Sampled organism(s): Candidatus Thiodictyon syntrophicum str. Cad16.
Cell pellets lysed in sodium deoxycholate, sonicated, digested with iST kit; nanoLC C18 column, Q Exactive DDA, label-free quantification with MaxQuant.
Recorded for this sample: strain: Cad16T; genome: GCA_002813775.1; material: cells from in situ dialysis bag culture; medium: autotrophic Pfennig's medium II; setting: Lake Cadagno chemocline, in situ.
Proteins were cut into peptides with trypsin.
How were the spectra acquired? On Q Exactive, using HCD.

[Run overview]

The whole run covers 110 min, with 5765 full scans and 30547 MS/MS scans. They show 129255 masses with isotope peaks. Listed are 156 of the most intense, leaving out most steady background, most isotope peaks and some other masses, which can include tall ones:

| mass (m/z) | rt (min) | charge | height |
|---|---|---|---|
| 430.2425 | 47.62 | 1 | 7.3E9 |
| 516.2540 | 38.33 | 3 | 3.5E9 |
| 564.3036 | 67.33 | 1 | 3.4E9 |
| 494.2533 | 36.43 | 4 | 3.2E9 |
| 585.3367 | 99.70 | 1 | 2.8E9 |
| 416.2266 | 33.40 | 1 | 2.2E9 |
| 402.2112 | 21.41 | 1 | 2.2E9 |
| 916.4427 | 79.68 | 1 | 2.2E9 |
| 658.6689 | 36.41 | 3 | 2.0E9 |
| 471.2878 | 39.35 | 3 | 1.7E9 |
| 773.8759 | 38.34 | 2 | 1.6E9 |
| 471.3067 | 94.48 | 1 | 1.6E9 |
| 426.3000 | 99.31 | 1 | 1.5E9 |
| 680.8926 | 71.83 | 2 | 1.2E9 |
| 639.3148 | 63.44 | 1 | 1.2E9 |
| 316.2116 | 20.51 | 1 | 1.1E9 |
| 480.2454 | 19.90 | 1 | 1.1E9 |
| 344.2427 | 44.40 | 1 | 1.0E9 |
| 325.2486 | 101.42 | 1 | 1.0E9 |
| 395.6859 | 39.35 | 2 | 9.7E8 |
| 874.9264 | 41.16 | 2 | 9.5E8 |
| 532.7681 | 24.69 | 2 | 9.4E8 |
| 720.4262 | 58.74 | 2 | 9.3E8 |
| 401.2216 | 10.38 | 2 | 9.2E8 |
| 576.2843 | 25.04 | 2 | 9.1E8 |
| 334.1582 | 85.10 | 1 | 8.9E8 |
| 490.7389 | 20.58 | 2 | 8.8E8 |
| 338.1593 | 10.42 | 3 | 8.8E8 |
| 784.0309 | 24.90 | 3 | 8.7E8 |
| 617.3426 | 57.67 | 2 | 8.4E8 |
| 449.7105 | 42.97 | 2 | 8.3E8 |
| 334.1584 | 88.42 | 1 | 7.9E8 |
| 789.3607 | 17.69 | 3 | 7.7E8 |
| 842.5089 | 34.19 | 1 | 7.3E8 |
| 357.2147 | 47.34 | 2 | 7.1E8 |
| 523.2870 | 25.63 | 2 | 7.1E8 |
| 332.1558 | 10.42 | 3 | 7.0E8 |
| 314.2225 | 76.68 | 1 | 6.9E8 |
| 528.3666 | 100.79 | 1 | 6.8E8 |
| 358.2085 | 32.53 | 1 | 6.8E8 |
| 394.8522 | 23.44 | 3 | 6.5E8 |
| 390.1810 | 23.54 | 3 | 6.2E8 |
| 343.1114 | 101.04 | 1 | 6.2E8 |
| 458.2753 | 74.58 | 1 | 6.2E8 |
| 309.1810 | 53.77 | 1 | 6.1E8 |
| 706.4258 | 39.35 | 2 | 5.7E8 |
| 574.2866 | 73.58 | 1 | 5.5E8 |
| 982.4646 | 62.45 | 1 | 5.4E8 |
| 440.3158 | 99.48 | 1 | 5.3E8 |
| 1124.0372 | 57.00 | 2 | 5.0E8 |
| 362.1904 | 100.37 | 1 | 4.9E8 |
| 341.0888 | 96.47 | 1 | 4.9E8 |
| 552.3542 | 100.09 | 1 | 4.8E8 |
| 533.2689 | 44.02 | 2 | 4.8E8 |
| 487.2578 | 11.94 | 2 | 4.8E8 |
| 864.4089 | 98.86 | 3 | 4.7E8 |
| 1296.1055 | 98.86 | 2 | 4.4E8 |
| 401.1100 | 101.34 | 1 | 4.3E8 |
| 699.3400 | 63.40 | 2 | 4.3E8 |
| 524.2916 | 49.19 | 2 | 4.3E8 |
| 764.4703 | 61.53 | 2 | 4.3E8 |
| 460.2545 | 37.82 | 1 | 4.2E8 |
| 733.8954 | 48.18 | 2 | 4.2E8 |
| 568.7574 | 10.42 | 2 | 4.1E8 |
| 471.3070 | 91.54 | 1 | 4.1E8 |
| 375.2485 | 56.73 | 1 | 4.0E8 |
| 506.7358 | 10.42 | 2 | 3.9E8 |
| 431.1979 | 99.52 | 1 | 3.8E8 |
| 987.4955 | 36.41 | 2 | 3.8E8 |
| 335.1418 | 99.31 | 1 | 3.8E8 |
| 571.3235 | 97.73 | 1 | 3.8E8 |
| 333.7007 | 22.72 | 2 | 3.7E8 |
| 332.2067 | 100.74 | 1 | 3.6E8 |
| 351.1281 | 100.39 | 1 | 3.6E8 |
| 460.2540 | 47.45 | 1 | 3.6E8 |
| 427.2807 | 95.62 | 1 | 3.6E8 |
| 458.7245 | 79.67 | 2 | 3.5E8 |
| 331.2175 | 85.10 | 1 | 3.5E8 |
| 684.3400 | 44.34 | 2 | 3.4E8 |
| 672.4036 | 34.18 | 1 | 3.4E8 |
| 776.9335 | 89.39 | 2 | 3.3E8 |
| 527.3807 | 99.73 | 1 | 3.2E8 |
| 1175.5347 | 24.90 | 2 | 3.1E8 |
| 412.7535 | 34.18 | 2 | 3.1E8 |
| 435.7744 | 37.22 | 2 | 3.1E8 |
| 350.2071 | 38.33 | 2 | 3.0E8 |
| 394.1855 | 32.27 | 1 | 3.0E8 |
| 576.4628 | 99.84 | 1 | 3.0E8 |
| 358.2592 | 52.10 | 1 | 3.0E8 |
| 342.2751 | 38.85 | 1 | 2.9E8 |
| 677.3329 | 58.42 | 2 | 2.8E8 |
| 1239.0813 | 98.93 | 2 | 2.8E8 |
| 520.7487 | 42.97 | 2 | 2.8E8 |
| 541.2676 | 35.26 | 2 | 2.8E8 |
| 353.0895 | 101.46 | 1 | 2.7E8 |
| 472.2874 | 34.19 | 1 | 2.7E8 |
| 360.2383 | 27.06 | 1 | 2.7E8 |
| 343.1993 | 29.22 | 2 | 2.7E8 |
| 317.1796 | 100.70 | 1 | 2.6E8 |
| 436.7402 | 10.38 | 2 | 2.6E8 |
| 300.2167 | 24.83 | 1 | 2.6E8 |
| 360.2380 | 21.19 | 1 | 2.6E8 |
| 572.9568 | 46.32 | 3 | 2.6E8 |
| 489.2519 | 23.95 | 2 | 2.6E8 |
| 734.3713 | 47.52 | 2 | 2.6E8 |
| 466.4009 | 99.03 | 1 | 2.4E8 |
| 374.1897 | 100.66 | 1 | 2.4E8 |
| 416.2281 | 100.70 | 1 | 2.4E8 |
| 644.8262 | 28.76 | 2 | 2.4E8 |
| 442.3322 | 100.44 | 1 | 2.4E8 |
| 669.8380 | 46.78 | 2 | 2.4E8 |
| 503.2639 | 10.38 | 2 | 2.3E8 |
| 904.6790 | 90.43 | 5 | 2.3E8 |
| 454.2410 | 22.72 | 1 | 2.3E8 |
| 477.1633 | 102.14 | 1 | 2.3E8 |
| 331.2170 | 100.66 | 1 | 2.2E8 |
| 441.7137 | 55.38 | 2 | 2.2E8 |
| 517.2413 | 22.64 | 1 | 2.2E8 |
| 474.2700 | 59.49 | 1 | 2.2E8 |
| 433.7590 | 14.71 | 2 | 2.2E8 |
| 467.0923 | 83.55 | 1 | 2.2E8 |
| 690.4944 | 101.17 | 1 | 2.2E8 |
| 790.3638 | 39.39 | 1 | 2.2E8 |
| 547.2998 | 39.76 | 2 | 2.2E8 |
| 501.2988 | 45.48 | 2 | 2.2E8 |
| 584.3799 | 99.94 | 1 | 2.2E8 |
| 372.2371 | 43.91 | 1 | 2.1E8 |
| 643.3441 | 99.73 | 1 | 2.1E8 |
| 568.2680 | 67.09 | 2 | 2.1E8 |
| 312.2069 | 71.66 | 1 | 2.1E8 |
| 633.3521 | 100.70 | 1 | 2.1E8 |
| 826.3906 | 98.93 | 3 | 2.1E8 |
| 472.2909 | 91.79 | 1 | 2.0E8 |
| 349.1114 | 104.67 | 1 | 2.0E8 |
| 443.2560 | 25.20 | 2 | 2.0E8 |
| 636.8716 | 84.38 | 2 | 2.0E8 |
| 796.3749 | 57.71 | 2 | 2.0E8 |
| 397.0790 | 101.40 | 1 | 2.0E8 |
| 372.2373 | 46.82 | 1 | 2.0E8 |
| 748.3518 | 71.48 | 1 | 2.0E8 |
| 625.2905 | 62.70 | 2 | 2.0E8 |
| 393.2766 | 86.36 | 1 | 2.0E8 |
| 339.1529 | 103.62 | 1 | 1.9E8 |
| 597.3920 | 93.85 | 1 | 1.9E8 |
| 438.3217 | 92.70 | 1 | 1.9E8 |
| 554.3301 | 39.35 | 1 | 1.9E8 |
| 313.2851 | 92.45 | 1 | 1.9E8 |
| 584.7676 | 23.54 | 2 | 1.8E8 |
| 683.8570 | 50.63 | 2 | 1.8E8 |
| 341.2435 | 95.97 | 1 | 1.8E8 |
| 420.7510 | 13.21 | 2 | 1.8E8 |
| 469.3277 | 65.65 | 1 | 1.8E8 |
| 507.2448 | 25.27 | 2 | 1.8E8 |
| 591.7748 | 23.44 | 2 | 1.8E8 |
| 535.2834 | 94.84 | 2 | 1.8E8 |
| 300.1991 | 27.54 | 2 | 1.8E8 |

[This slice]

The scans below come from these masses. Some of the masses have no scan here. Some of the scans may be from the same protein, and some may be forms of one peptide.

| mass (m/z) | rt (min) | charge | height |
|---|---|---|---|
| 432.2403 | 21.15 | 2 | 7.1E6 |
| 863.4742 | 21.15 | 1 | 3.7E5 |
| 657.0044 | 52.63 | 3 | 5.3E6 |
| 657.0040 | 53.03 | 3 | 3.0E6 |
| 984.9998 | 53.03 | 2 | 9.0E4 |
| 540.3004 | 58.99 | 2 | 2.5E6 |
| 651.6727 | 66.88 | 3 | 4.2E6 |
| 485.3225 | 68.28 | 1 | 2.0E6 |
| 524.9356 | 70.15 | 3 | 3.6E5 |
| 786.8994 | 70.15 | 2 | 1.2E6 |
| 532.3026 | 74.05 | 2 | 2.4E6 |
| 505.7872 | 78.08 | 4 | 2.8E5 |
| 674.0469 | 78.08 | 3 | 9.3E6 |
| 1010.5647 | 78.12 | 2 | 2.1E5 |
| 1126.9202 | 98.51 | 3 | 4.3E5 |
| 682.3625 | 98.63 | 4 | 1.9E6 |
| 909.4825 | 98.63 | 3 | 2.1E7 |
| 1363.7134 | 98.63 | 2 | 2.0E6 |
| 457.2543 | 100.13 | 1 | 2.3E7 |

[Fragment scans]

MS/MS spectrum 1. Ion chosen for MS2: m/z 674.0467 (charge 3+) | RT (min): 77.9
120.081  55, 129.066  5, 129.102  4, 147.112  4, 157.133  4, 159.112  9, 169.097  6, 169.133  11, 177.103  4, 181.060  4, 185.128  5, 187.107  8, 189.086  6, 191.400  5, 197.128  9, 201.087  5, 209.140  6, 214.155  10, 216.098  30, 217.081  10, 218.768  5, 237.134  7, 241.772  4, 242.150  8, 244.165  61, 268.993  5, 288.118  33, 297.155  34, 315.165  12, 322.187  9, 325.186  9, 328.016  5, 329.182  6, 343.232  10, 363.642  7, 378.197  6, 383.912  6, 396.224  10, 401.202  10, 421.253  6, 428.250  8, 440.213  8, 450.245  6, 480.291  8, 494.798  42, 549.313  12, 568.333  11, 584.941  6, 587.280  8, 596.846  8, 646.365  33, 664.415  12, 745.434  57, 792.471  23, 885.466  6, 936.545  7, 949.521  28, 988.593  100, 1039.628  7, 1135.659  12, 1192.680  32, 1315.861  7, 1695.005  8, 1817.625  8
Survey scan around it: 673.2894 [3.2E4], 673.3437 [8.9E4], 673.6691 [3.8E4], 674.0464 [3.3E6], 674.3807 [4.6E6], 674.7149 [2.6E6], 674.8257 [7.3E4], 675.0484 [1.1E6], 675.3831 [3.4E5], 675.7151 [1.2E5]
Peptide matches:
- VSQLSEALGFPVQAIHVPK [secure]
From: Pyrophosphate--fructose 6-phosphate 1-phosphotransferase (pfp, A0A2K8U3A9, Candidatus Thiodictyon)
Labelled peaks: 147.112 (y1+) | 244.165 (y2+) | 343.232 (y3+) | 480.291 (y4+) | 664.415 (y6+) | 792.471 (y7+) | 988.593 (y9+) | 494.798 (y9++) | 1135.659 (y10+) | 568.333 (y10++) | 1192.680 (y11+) | 596.846 (y11++) | 187.107 (b2+) | 315.165 (b3+) | 428.250 (b4+) | 885.466 (b9+) | 129.102 (y1-H2O+) | 169.097 (b2-H2O+) | 297.155 (b3-H2O+) | 159.112 (a2+) | 157.133 (AL-CO internal) | 169.133 (PV-CO internal) | 185.128 (AL internal) | 189.086 (SE-CO internal) | 197.128 (PV internal) | 201.087 (EA internal) | 209.140 (HV-CO internal) | 214.155 (QL-CO internal) | 216.098 (SQ internal) | 217.081 (SE internal) | 237.134 (HV internal) | 242.150 (QL internal) | 288.118 (SEA internal) | 322.187 (AIH internal) | 325.186 (PVQ internal) | 329.182 (SQL internal) | 396.224 (PVQA internal) | 401.202 (LSEA internal) | 421.253 (AIHV internal) | 450.245 (QAIH internal) | 646.365 (PVQAIH internal) | 120.081 (F immonium)

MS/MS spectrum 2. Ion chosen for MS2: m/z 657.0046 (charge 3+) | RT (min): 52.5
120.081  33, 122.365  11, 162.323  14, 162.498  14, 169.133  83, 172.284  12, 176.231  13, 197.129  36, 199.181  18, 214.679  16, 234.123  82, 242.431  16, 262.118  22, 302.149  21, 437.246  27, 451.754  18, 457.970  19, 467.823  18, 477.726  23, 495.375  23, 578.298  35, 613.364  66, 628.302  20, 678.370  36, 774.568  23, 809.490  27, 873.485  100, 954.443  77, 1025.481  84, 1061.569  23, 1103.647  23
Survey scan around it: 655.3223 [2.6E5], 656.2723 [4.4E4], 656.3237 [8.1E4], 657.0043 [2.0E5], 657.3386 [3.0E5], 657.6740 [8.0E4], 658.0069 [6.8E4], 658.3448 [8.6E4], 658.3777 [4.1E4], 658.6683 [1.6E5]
Peptide matches:
- DAFGHAQLGGAAPVVANM(ox)VK [uncertain]
From: Pyrophosphate--fructose 6-phosphate 1-phosphotransferase (pfp, A0A2K8U3A9, Candidatus Thiodictyon), if the peptide is right
Labelled peaks: 578.298 (y5+) | 873.485 (y8+) | 437.246 (y8++) | 954.443 (b10+) | 477.726 (b10++) | 1025.481 (b11+) | 613.364 (y6-CH4SO+) | 809.490 (y8-CH4SO+) | 120.081 (F immonium)

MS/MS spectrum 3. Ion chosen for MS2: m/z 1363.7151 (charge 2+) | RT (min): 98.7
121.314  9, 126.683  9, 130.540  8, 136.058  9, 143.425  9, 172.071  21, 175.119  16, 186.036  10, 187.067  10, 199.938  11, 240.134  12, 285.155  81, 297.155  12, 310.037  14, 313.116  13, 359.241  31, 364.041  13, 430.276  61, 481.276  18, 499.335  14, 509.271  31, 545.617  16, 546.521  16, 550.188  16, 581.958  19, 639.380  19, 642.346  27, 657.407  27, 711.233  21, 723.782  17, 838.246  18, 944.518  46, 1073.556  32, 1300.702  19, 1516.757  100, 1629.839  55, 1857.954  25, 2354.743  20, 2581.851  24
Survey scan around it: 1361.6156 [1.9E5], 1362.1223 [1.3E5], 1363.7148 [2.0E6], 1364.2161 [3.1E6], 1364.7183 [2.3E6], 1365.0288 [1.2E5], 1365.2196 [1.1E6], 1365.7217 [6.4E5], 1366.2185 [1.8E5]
Peptide matches:
- NGIIGALTEDLIDTNLESAENIAALR [secure]
From: Pyrophosphate--fructose 6-phosphate 1-phosphotransferase (pfp, A0A2K8U3A9, Candidatus Thiodictyon)
Labelled peaks: 175.119 (y1+) | 359.241 (y3+) | 430.276 (y4+) | 657.407 (y6+) | 944.518 (y9+) | 1073.556 (y10+) | 1516.757 (y14+) | 1629.839 (y15+) | 1857.954 (y17+) | 172.071 (b2+) | 285.155 (b3+) | 639.380 (b7+) | 509.271 (b6-NH3+)

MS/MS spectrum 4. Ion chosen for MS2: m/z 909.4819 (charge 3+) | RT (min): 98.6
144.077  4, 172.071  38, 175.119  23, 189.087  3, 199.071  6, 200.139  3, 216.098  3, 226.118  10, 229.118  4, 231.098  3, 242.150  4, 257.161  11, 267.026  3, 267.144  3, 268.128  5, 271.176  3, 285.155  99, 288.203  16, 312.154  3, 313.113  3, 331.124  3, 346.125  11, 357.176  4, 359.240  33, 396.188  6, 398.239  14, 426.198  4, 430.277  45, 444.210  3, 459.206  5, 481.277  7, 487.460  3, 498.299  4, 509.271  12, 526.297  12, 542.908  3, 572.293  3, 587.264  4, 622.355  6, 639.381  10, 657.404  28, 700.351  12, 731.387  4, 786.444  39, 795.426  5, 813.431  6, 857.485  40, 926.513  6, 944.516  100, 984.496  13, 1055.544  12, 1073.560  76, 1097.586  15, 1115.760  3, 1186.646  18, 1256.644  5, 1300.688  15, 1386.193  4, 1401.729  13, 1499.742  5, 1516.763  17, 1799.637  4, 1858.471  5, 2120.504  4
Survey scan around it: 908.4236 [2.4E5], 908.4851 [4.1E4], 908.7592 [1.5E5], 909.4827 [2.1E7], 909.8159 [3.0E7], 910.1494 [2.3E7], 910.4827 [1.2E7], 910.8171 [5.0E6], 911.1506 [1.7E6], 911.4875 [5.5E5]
Same neutral mass as scan 3, at another charge and at about the same time. Recurring here: that scan's b7+, y1+, y3+, y4+, y6+, y9+, y10+ and y14+.
Peptide matches:
- NGIIGALTEDLIDTNLESAENIAALR [secure]
From: Pyrophosphate--fructose 6-phosphate 1-phosphotransferase (pfp, A0A2K8U3A9, Candidatus Thiodictyon)
Labelled peaks: 175.119 (y1+) | 288.203 (y2+) | 359.240 (y3+) | 430.277 (y4+) | 657.404 (y6+) | 786.444 (y7+) | 857.485 (y8+) | 944.516 (y9+) | 1073.560 (y10+) | 1186.646 (y11+) | 1300.688 (y12+) | 1401.729 (y13+) | 1516.763 (y14+) | 172.071 (b2+) | 285.155 (b3+) | 398.239 (b4+) | 526.297 (b6+) | 639.381 (b7+) | 984.496 (b10+) | 1097.586 (b11+) | 271.176 (y2-NH3+) | 926.513 (y9-H2O+) | 1055.544 (y10-H2O+) | 1499.742 (y14-NH3+) | 267.144 (b3-H2O+) | 268.128 (b3-NH3+) | 509.271 (b6-NH3+) | 622.355 (b7-NH3+) | 144.077 (a2+) | 257.161 (a3+) | 498.299 (a6+) | 216.098 (TN internal) | 229.118 (DL internal) | 231.098 (TE internal) | 242.150 (IGA internal) | 313.113 (DTN-H2O internal) | 331.124 (DTN internal) | 346.125 (TED internal) | 357.176 (NLE internal) | 444.210 (IDTN internal) | 459.206 (LTED internal)

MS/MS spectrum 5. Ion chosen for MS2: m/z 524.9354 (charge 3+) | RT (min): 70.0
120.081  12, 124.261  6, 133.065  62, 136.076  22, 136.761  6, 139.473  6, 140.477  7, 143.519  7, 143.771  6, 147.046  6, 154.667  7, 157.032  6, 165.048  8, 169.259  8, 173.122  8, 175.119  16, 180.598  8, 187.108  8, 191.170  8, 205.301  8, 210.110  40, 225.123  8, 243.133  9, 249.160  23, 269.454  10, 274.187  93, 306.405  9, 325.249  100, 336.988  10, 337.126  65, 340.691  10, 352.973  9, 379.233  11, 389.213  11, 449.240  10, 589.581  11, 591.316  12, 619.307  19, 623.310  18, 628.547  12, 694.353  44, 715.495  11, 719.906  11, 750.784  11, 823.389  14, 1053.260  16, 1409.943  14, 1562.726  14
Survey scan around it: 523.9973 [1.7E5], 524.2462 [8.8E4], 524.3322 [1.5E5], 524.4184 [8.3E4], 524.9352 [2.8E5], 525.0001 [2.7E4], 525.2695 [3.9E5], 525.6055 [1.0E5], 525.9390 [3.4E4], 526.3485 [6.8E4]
Peptide matches:
- YIATSTLEASFDVR [secure]
From: Pyrophosphate--fructose 6-phosphate 1-phosphotransferase (pfp, A0A2K8U3A9, Candidatus Thiodictyon)
Labelled peaks: 175.119 (y1+) | 274.187 (y2+) | 389.213 (y3+) | 623.310 (y5+) | 694.353 (y6+) | 823.389 (y7+) | 449.240 (b4+) | 619.307 (b6-H2O+) | 249.160 (a2+) | 120.081 (F immonium) | 136.076 (Y immonium)

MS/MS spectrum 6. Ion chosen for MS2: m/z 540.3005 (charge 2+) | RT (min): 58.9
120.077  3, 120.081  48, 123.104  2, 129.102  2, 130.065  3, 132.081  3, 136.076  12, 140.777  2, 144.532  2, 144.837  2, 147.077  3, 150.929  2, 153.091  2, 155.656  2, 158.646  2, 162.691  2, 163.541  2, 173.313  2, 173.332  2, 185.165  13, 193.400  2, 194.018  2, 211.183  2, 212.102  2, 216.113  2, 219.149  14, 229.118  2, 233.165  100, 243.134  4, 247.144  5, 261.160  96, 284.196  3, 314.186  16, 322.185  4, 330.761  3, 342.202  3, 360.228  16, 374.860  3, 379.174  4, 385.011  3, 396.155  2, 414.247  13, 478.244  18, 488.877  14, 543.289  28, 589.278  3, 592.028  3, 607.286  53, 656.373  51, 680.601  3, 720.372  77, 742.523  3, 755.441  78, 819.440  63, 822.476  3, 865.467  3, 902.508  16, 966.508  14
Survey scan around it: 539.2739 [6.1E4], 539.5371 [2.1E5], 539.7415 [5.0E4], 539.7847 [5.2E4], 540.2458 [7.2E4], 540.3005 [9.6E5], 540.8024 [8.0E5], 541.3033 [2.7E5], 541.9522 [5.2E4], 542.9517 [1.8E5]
Peptide matches:
- IFVIEVM(ox)GR [secure]
From: Pyrophosphate--fructose 6-phosphate 1-phosphotransferase (pfp, A0A2K8U3A9, Candidatus Thiodictyon)
Labelled peaks: 379.174 (y3+) | 478.244 (y4+) | 607.286 (y5+) | 720.372 (y6+) | 819.440 (y7+) | 966.508 (y8+) | 261.160 (b2+) | 360.228 (b3+) | 414.247 (y4-CH4SO+) | 543.289 (y5-CH4SO+) | 589.278 (y5-H2O+) | 656.373 (y6-CH4SO+) | 755.441 (y7-CH4SO+) | 902.508 (y8-CH4SO+) | 233.165 (a2+) | 219.149 (FV-CO internal) | 229.118 (EV internal) | 243.134 (IE internal) | 247.144 (FV internal) | 342.202 (VIE internal) | 120.081 (F immonium)

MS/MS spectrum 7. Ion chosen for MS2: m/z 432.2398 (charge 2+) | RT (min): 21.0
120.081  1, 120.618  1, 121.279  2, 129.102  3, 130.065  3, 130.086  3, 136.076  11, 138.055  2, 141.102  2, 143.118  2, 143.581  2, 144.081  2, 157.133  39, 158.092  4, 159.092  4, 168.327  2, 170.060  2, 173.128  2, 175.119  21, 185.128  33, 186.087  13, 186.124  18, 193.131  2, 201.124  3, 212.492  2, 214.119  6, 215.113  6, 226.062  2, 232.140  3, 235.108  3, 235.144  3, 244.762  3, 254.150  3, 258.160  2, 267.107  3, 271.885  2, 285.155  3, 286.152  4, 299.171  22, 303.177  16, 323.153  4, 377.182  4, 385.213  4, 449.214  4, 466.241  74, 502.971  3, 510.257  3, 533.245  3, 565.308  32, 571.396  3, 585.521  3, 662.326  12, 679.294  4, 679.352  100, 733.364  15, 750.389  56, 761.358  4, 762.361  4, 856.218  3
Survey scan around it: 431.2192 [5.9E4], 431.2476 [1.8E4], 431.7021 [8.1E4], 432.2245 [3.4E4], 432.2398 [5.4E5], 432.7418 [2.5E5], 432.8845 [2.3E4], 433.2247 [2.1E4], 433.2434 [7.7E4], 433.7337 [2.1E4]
Peptide matches:
- IANVYAGR [secure]
From: Pyrophosphate--fructose 6-phosphate 1-phosphotransferase (pfp, A0A2K8U3A9, Candidatus Thiodictyon)
Labelled peaks: 175.119 (y1+) | 232.140 (y2+) | 303.177 (y3+) | 466.241 (y4+) | 565.308 (y5+) | 679.352 (y6+) | 750.389 (y7+) | 185.128 (b2+) | 299.171 (b3+) | 158.092 (y1-NH3+) | 215.113 (y2-NH3+) | 286.152 (y3-NH3+) | 449.214 (y4-NH3+) | 662.326 (y6-NH3+) | 733.364 (y7-NH3+) | 157.133 (a2+) | 186.087 (AN internal) | 186.124 (NV-CO internal) | 214.119 (NV internal) | 235.108 (YA internal) | 285.155 (ANV internal) | 377.182 (NVY internal) | 136.076 (Y immonium)

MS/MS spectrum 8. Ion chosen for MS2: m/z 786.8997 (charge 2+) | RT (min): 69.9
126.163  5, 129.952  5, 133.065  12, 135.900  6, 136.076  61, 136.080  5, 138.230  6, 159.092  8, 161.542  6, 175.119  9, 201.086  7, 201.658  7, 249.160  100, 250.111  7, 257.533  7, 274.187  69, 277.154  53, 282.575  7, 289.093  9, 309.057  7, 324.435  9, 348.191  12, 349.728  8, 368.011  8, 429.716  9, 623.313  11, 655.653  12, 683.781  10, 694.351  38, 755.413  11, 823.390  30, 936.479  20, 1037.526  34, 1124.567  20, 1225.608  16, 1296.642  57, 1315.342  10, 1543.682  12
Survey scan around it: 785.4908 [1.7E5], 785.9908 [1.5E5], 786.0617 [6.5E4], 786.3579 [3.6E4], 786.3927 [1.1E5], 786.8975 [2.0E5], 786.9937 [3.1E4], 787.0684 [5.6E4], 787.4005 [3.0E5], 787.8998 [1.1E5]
The same neutral mass as scan 5, at another charge and at about the same time. The peaks in common include that scan's y1+, y2+, y5+, y6+ and y7+.
Peptide matches:
- YIATSTLEASFDVR [secure]
From: Pyrophosphate--fructose 6-phosphate 1-phosphotransferase (pfp, A0A2K8U3A9, Candidatus Thiodictyon)
Labelled peaks: 175.119 (y1+) | 274.187 (y2+) | 623.313 (y5+) | 694.351 (y6+) | 823.390 (y7+) | 936.479 (y8+) | 1124.567 (y10+) | 1225.608 (y11+) | 1296.642 (y12+) | 277.154 (b2+) | 348.191 (b3+) | 249.160 (a2+) | 201.086 (EA internal) | 136.076 (Y immonium)

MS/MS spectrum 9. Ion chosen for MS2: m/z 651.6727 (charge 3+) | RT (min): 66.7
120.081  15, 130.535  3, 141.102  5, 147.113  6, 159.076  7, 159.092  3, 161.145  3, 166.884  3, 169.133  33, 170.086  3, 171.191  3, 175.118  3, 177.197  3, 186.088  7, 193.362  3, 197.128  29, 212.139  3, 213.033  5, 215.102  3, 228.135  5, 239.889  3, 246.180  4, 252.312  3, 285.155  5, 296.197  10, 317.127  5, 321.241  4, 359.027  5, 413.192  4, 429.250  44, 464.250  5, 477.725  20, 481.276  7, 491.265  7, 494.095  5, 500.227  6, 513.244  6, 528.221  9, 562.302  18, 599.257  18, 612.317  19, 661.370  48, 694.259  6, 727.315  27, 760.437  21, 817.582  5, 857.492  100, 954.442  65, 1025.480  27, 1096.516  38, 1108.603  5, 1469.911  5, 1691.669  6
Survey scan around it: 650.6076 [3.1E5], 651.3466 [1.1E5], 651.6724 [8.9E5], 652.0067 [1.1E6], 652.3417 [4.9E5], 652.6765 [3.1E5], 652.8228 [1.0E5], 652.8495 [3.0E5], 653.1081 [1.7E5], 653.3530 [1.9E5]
Peptide matches:
- DAFGHAQLGGAAPVVANMVK [secure]
From: Pyrophosphate--fructose 6-phosphate 1-phosphotransferase (pfp, A0A2K8U3A9, Candidatus Thiodictyon)
Labelled peaks: 147.113 (y1+) | 246.180 (y2+) | 491.265 (y4+) | 562.302 (y5+) | 661.370 (y6+) | 760.437 (y7+) | 857.492 (y8+) | 429.250 (y8++) | 528.221 (b5+) | 599.257 (b6+) | 727.315 (b7+) | 954.442 (b10+) | 477.725 (b10++) | 1025.480 (b11+) | 513.244 (b11++) | 1096.516 (b12+) | 159.076 (a2+) | 500.227 (a5+) | 169.133 (PV-CO internal) | 186.088 (AN internal) | 197.128 (PV internal) | 228.135 (LGG internal) | 285.155 (VAN internal) | 296.197 (PVV internal) | 317.127 (ANM internal) | 413.192 (AFGH internal) | 481.276 (PVVAN internal) | 612.317 (PVVANM internal) | 120.081 (F immonium)

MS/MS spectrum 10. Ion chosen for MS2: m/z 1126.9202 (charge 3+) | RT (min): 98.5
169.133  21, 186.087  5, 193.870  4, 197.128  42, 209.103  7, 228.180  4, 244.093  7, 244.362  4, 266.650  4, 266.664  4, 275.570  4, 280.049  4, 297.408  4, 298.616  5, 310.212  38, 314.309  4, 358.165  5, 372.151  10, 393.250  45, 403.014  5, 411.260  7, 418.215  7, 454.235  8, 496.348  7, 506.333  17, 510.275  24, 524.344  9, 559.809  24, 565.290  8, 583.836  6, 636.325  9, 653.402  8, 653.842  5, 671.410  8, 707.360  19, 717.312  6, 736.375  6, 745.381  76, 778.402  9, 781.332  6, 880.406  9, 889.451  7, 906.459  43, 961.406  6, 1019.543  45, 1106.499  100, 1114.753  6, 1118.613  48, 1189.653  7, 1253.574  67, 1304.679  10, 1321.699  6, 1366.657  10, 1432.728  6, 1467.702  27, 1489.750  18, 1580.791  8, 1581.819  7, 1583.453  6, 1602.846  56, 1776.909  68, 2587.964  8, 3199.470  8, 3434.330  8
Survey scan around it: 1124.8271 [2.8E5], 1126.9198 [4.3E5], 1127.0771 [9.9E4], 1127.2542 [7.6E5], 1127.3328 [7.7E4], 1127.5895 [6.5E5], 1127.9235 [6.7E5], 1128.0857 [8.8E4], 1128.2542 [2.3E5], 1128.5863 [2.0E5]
Peptide matches:
- HAGWIAAAGALVADQGIPVLTLFPEVEFDQDK [secure]
From: Pyrophosphate--fructose 6-phosphate 1-phosphotransferase (pfp, A0A2K8U3A9, Candidatus Thiodictyon)
Labelled peaks: 781.332 (y6+) | 880.406 (y7+) | 1106.499 (y9+) | 1253.574 (y10+) | 1366.657 (y11+) | 1467.702 (y12+) | 1580.791 (y13+) | 1776.909 (y15+) | 209.103 (b2+) | 565.290 (b5+) | 636.325 (b6+) | 707.360 (b7+) | 778.402 (b8+) | 418.215 (b9++) | 906.459 (b10+) | 1019.543 (b11+) | 510.275 (b11++) | 1118.613 (b12+) | 559.809 (b12++) | 1189.653 (b13+) | 1304.679 (b14+) | 1432.728 (b15+) | 1489.750 (b16+) | 745.381 (b16++) | 1602.846 (b17+) | 736.375 (b16-H2O++) | 169.133 (PV-CO internal) | 186.087 (QG internal) | 197.128 (PV internal) | 244.093 (DQ internal) | 310.212 (IPV internal) | 372.151 (ADQG internal) | 411.260 (PVLT internal) | 524.344 (PVLTL internal) | 671.410 (PVLTLF internal) | 717.312 (PEVEFD internal)

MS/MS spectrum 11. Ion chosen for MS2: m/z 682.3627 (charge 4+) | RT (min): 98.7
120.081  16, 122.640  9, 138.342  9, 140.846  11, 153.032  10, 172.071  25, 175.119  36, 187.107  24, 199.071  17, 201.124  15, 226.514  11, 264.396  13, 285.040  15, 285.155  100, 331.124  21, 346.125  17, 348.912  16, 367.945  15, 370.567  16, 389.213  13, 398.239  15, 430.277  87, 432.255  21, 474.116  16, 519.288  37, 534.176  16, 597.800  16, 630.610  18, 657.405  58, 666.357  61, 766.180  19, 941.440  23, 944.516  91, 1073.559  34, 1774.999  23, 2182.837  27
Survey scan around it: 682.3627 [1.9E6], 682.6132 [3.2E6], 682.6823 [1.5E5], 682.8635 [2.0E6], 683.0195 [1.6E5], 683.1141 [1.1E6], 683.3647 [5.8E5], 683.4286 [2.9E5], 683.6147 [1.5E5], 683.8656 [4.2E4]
Same neutral mass as scan 4, at another charge and at about the same time. The peaks in common include that scan's b2+, b3+, b4+, y1+, y4+, y6+, y9+ and y10+.
Peptide matches:
- NGIIGALTEDLIDTNLESAENIAALR [probable]
From: Pyrophosphate--fructose 6-phosphate 1-phosphotransferase (pfp, A0A2K8U3A9, Candidatus Thiodictyon)
Labelled peaks: 175.119 (y1+) | 430.277 (y4+) | 657.405 (y6+) | 944.516 (y9+) | 1073.559 (y10+) | 172.071 (b2+) | 285.155 (b3+) | 398.239 (b4+) | 331.124 (DTN internal) | 346.125 (TED internal)

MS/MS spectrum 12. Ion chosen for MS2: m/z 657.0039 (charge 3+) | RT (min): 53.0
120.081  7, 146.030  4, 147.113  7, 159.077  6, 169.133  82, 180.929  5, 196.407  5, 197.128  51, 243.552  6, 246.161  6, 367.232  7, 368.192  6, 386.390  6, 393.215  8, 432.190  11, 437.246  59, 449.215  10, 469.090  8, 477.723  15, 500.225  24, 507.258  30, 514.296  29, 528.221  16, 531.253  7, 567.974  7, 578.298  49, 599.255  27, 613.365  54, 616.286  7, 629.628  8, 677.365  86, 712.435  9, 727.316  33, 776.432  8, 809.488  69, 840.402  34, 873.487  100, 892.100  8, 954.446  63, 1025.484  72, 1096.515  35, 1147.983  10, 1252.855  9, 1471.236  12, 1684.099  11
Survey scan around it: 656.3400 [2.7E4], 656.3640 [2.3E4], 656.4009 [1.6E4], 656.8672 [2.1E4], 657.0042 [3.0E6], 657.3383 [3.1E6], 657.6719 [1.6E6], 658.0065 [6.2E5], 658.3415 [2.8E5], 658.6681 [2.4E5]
Against scan 9, this peptide measures about 15.99 Da heavier. The peaks in common include that scan's b5+, b6+, b7+, b10+, b10++, b11+, b12+ and y1+. Shifted by that mass: that scan's y4+ to 507.258, y5+ to 578.298, y6+ to 677.365, y7+ to 776.432, y8+ to 873.487.
Peptide matches:
- DAFGHAQLGGAAPVVANM(ox)VK [secure]
From: Pyrophosphate--fructose 6-phosphate 1-phosphotransferase (pfp, A0A2K8U3A9, Candidatus Thiodictyon)
Labelled peaks: 147.113 (y1+) | 393.215 (y3+) | 507.258 (y4+) | 578.298 (y5+) | 677.365 (y6+) | 776.432 (y7+) | 873.487 (y8+) | 437.246 (y8++) | 528.221 (b5+) | 599.255 (b6+) | 727.316 (b7+) | 840.402 (b8+) | 449.215 (b9++) | 954.446 (b10+) | 477.723 (b10++) | 1025.484 (b11+) | 1096.515 (b12+) | 514.296 (y5-CH4SO+) | 613.365 (y6-CH4SO+) | 712.435 (y7-CH4SO+) | 809.488 (y8-CH4SO+) | 159.077 (a2+) | 500.225 (a5+) | 169.133 (PV-CO internal) | 197.128 (PV internal) | 367.232 (APVV internal) | 432.190 (VANM(ox) internal) | 120.081 (F immonium)

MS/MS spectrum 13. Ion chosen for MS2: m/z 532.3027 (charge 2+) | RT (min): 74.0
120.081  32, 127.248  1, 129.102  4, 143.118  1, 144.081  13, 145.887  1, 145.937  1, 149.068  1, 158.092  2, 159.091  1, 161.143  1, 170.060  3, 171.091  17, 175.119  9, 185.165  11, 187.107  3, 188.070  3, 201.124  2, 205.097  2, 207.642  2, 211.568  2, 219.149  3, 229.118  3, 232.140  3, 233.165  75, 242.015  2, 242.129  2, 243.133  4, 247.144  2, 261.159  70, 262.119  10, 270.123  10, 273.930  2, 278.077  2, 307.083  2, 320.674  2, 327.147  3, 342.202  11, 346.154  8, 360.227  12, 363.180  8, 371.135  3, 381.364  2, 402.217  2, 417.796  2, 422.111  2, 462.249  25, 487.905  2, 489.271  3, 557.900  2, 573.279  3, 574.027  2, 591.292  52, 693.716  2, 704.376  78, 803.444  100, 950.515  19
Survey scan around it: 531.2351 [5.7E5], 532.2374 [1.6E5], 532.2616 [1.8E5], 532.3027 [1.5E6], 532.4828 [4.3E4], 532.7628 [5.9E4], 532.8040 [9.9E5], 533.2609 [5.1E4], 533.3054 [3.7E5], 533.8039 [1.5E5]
Relative to scan 6, this peptide measures about 16.00 Da lighter. The peaks in common include that scan's b2+ and b3+. Moved by the same mass: scan 6's y3+ to 363.180, y4+ to 462.249, y5+ to 591.292, y6+ to 704.376, y7+ to 803.444.
Peptide matches:
- IFVIEVMGR [secure]
From: Pyrophosphate--fructose 6-phosphate 1-phosphotransferase (pfp, A0A2K8U3A9, Candidatus Thiodictyon)
Labelled peaks: 175.119 (y1+) | 232.140 (y2+) | 363.180 (y3+) | 462.249 (y4+) | 591.292 (y5+) | 704.376 (y6+) | 803.444 (y7+) | 950.515 (y8+) | 261.159 (b2+) | 360.227 (b3+) | 158.092 (y1-NH3+) | 346.154 (y3-NH3+) | 573.279 (y5-H2O+) | 233.165 (a2+) | 201.124 (EV-CO internal) | 219.149 (FV-CO internal) | 229.118 (EV internal) | 243.133 (IE internal) | 247.144 (FV internal) | 342.202 (VIE internal) | 489.271 (FVIE internal) | 120.081 (F immonium)

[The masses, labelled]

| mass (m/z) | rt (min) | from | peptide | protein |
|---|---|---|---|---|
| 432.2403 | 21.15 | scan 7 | IANVYAGR | pfp |
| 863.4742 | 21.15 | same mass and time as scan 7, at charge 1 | IANVYAGR | pfp |
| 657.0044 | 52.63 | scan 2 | DAFGHAQLGGAAPVVANM(ox)VK (uncertain) | pfp, if the peptide is right |
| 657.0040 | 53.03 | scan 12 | DAFGHAQLGGAAPVVANM(ox)VK | pfp |
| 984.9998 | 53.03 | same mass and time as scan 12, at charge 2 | DAFGHAQLGGAAPVVANM(ox)VK | pfp |
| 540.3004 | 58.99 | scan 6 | IFVIEVM(ox)GR | pfp |
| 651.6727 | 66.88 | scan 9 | DAFGHAQLGGAAPVVANMVK | pfp |
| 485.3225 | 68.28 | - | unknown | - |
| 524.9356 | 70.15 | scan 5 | YIATSTLEASFDVR | pfp |
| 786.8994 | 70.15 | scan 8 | YIATSTLEASFDVR | pfp |
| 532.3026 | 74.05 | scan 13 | IFVIEVMGR | pfp |
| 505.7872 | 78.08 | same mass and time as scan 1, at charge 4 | VSQLSEALGFPVQAIHVPK | pfp |
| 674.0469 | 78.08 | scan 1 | VSQLSEALGFPVQAIHVPK | pfp |
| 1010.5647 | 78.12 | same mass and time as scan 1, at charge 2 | VSQLSEALGFPVQAIHVPK | pfp |
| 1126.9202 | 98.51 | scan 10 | HAGWIAAAGALVADQGIPVLTLFPEVEFDQDK | pfp |
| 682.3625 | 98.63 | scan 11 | NGIIGALTEDLIDTNLESAENIAALR | pfp |
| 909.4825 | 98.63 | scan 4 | NGIIGALTEDLIDTNLESAENIAALR | pfp |
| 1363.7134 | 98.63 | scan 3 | NGIIGALTEDLIDTNLESAENIAALR | pfp |
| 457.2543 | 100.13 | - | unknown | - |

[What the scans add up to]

- Scans 1, 3, 4, 5, 6, 7, 8, 9, 10, 11, 12 and 13: 7 peptides of Pyrophosphate--fructose 6-phosphate 1-phosphotransferase (pfp, A0A2K8U3A9, Candidatus Thiodictyon). These scans cover residues 36-69, 123-141, 162-175, 184-224 and 262-281 of its 417 residues. Scan 2 may belong here too.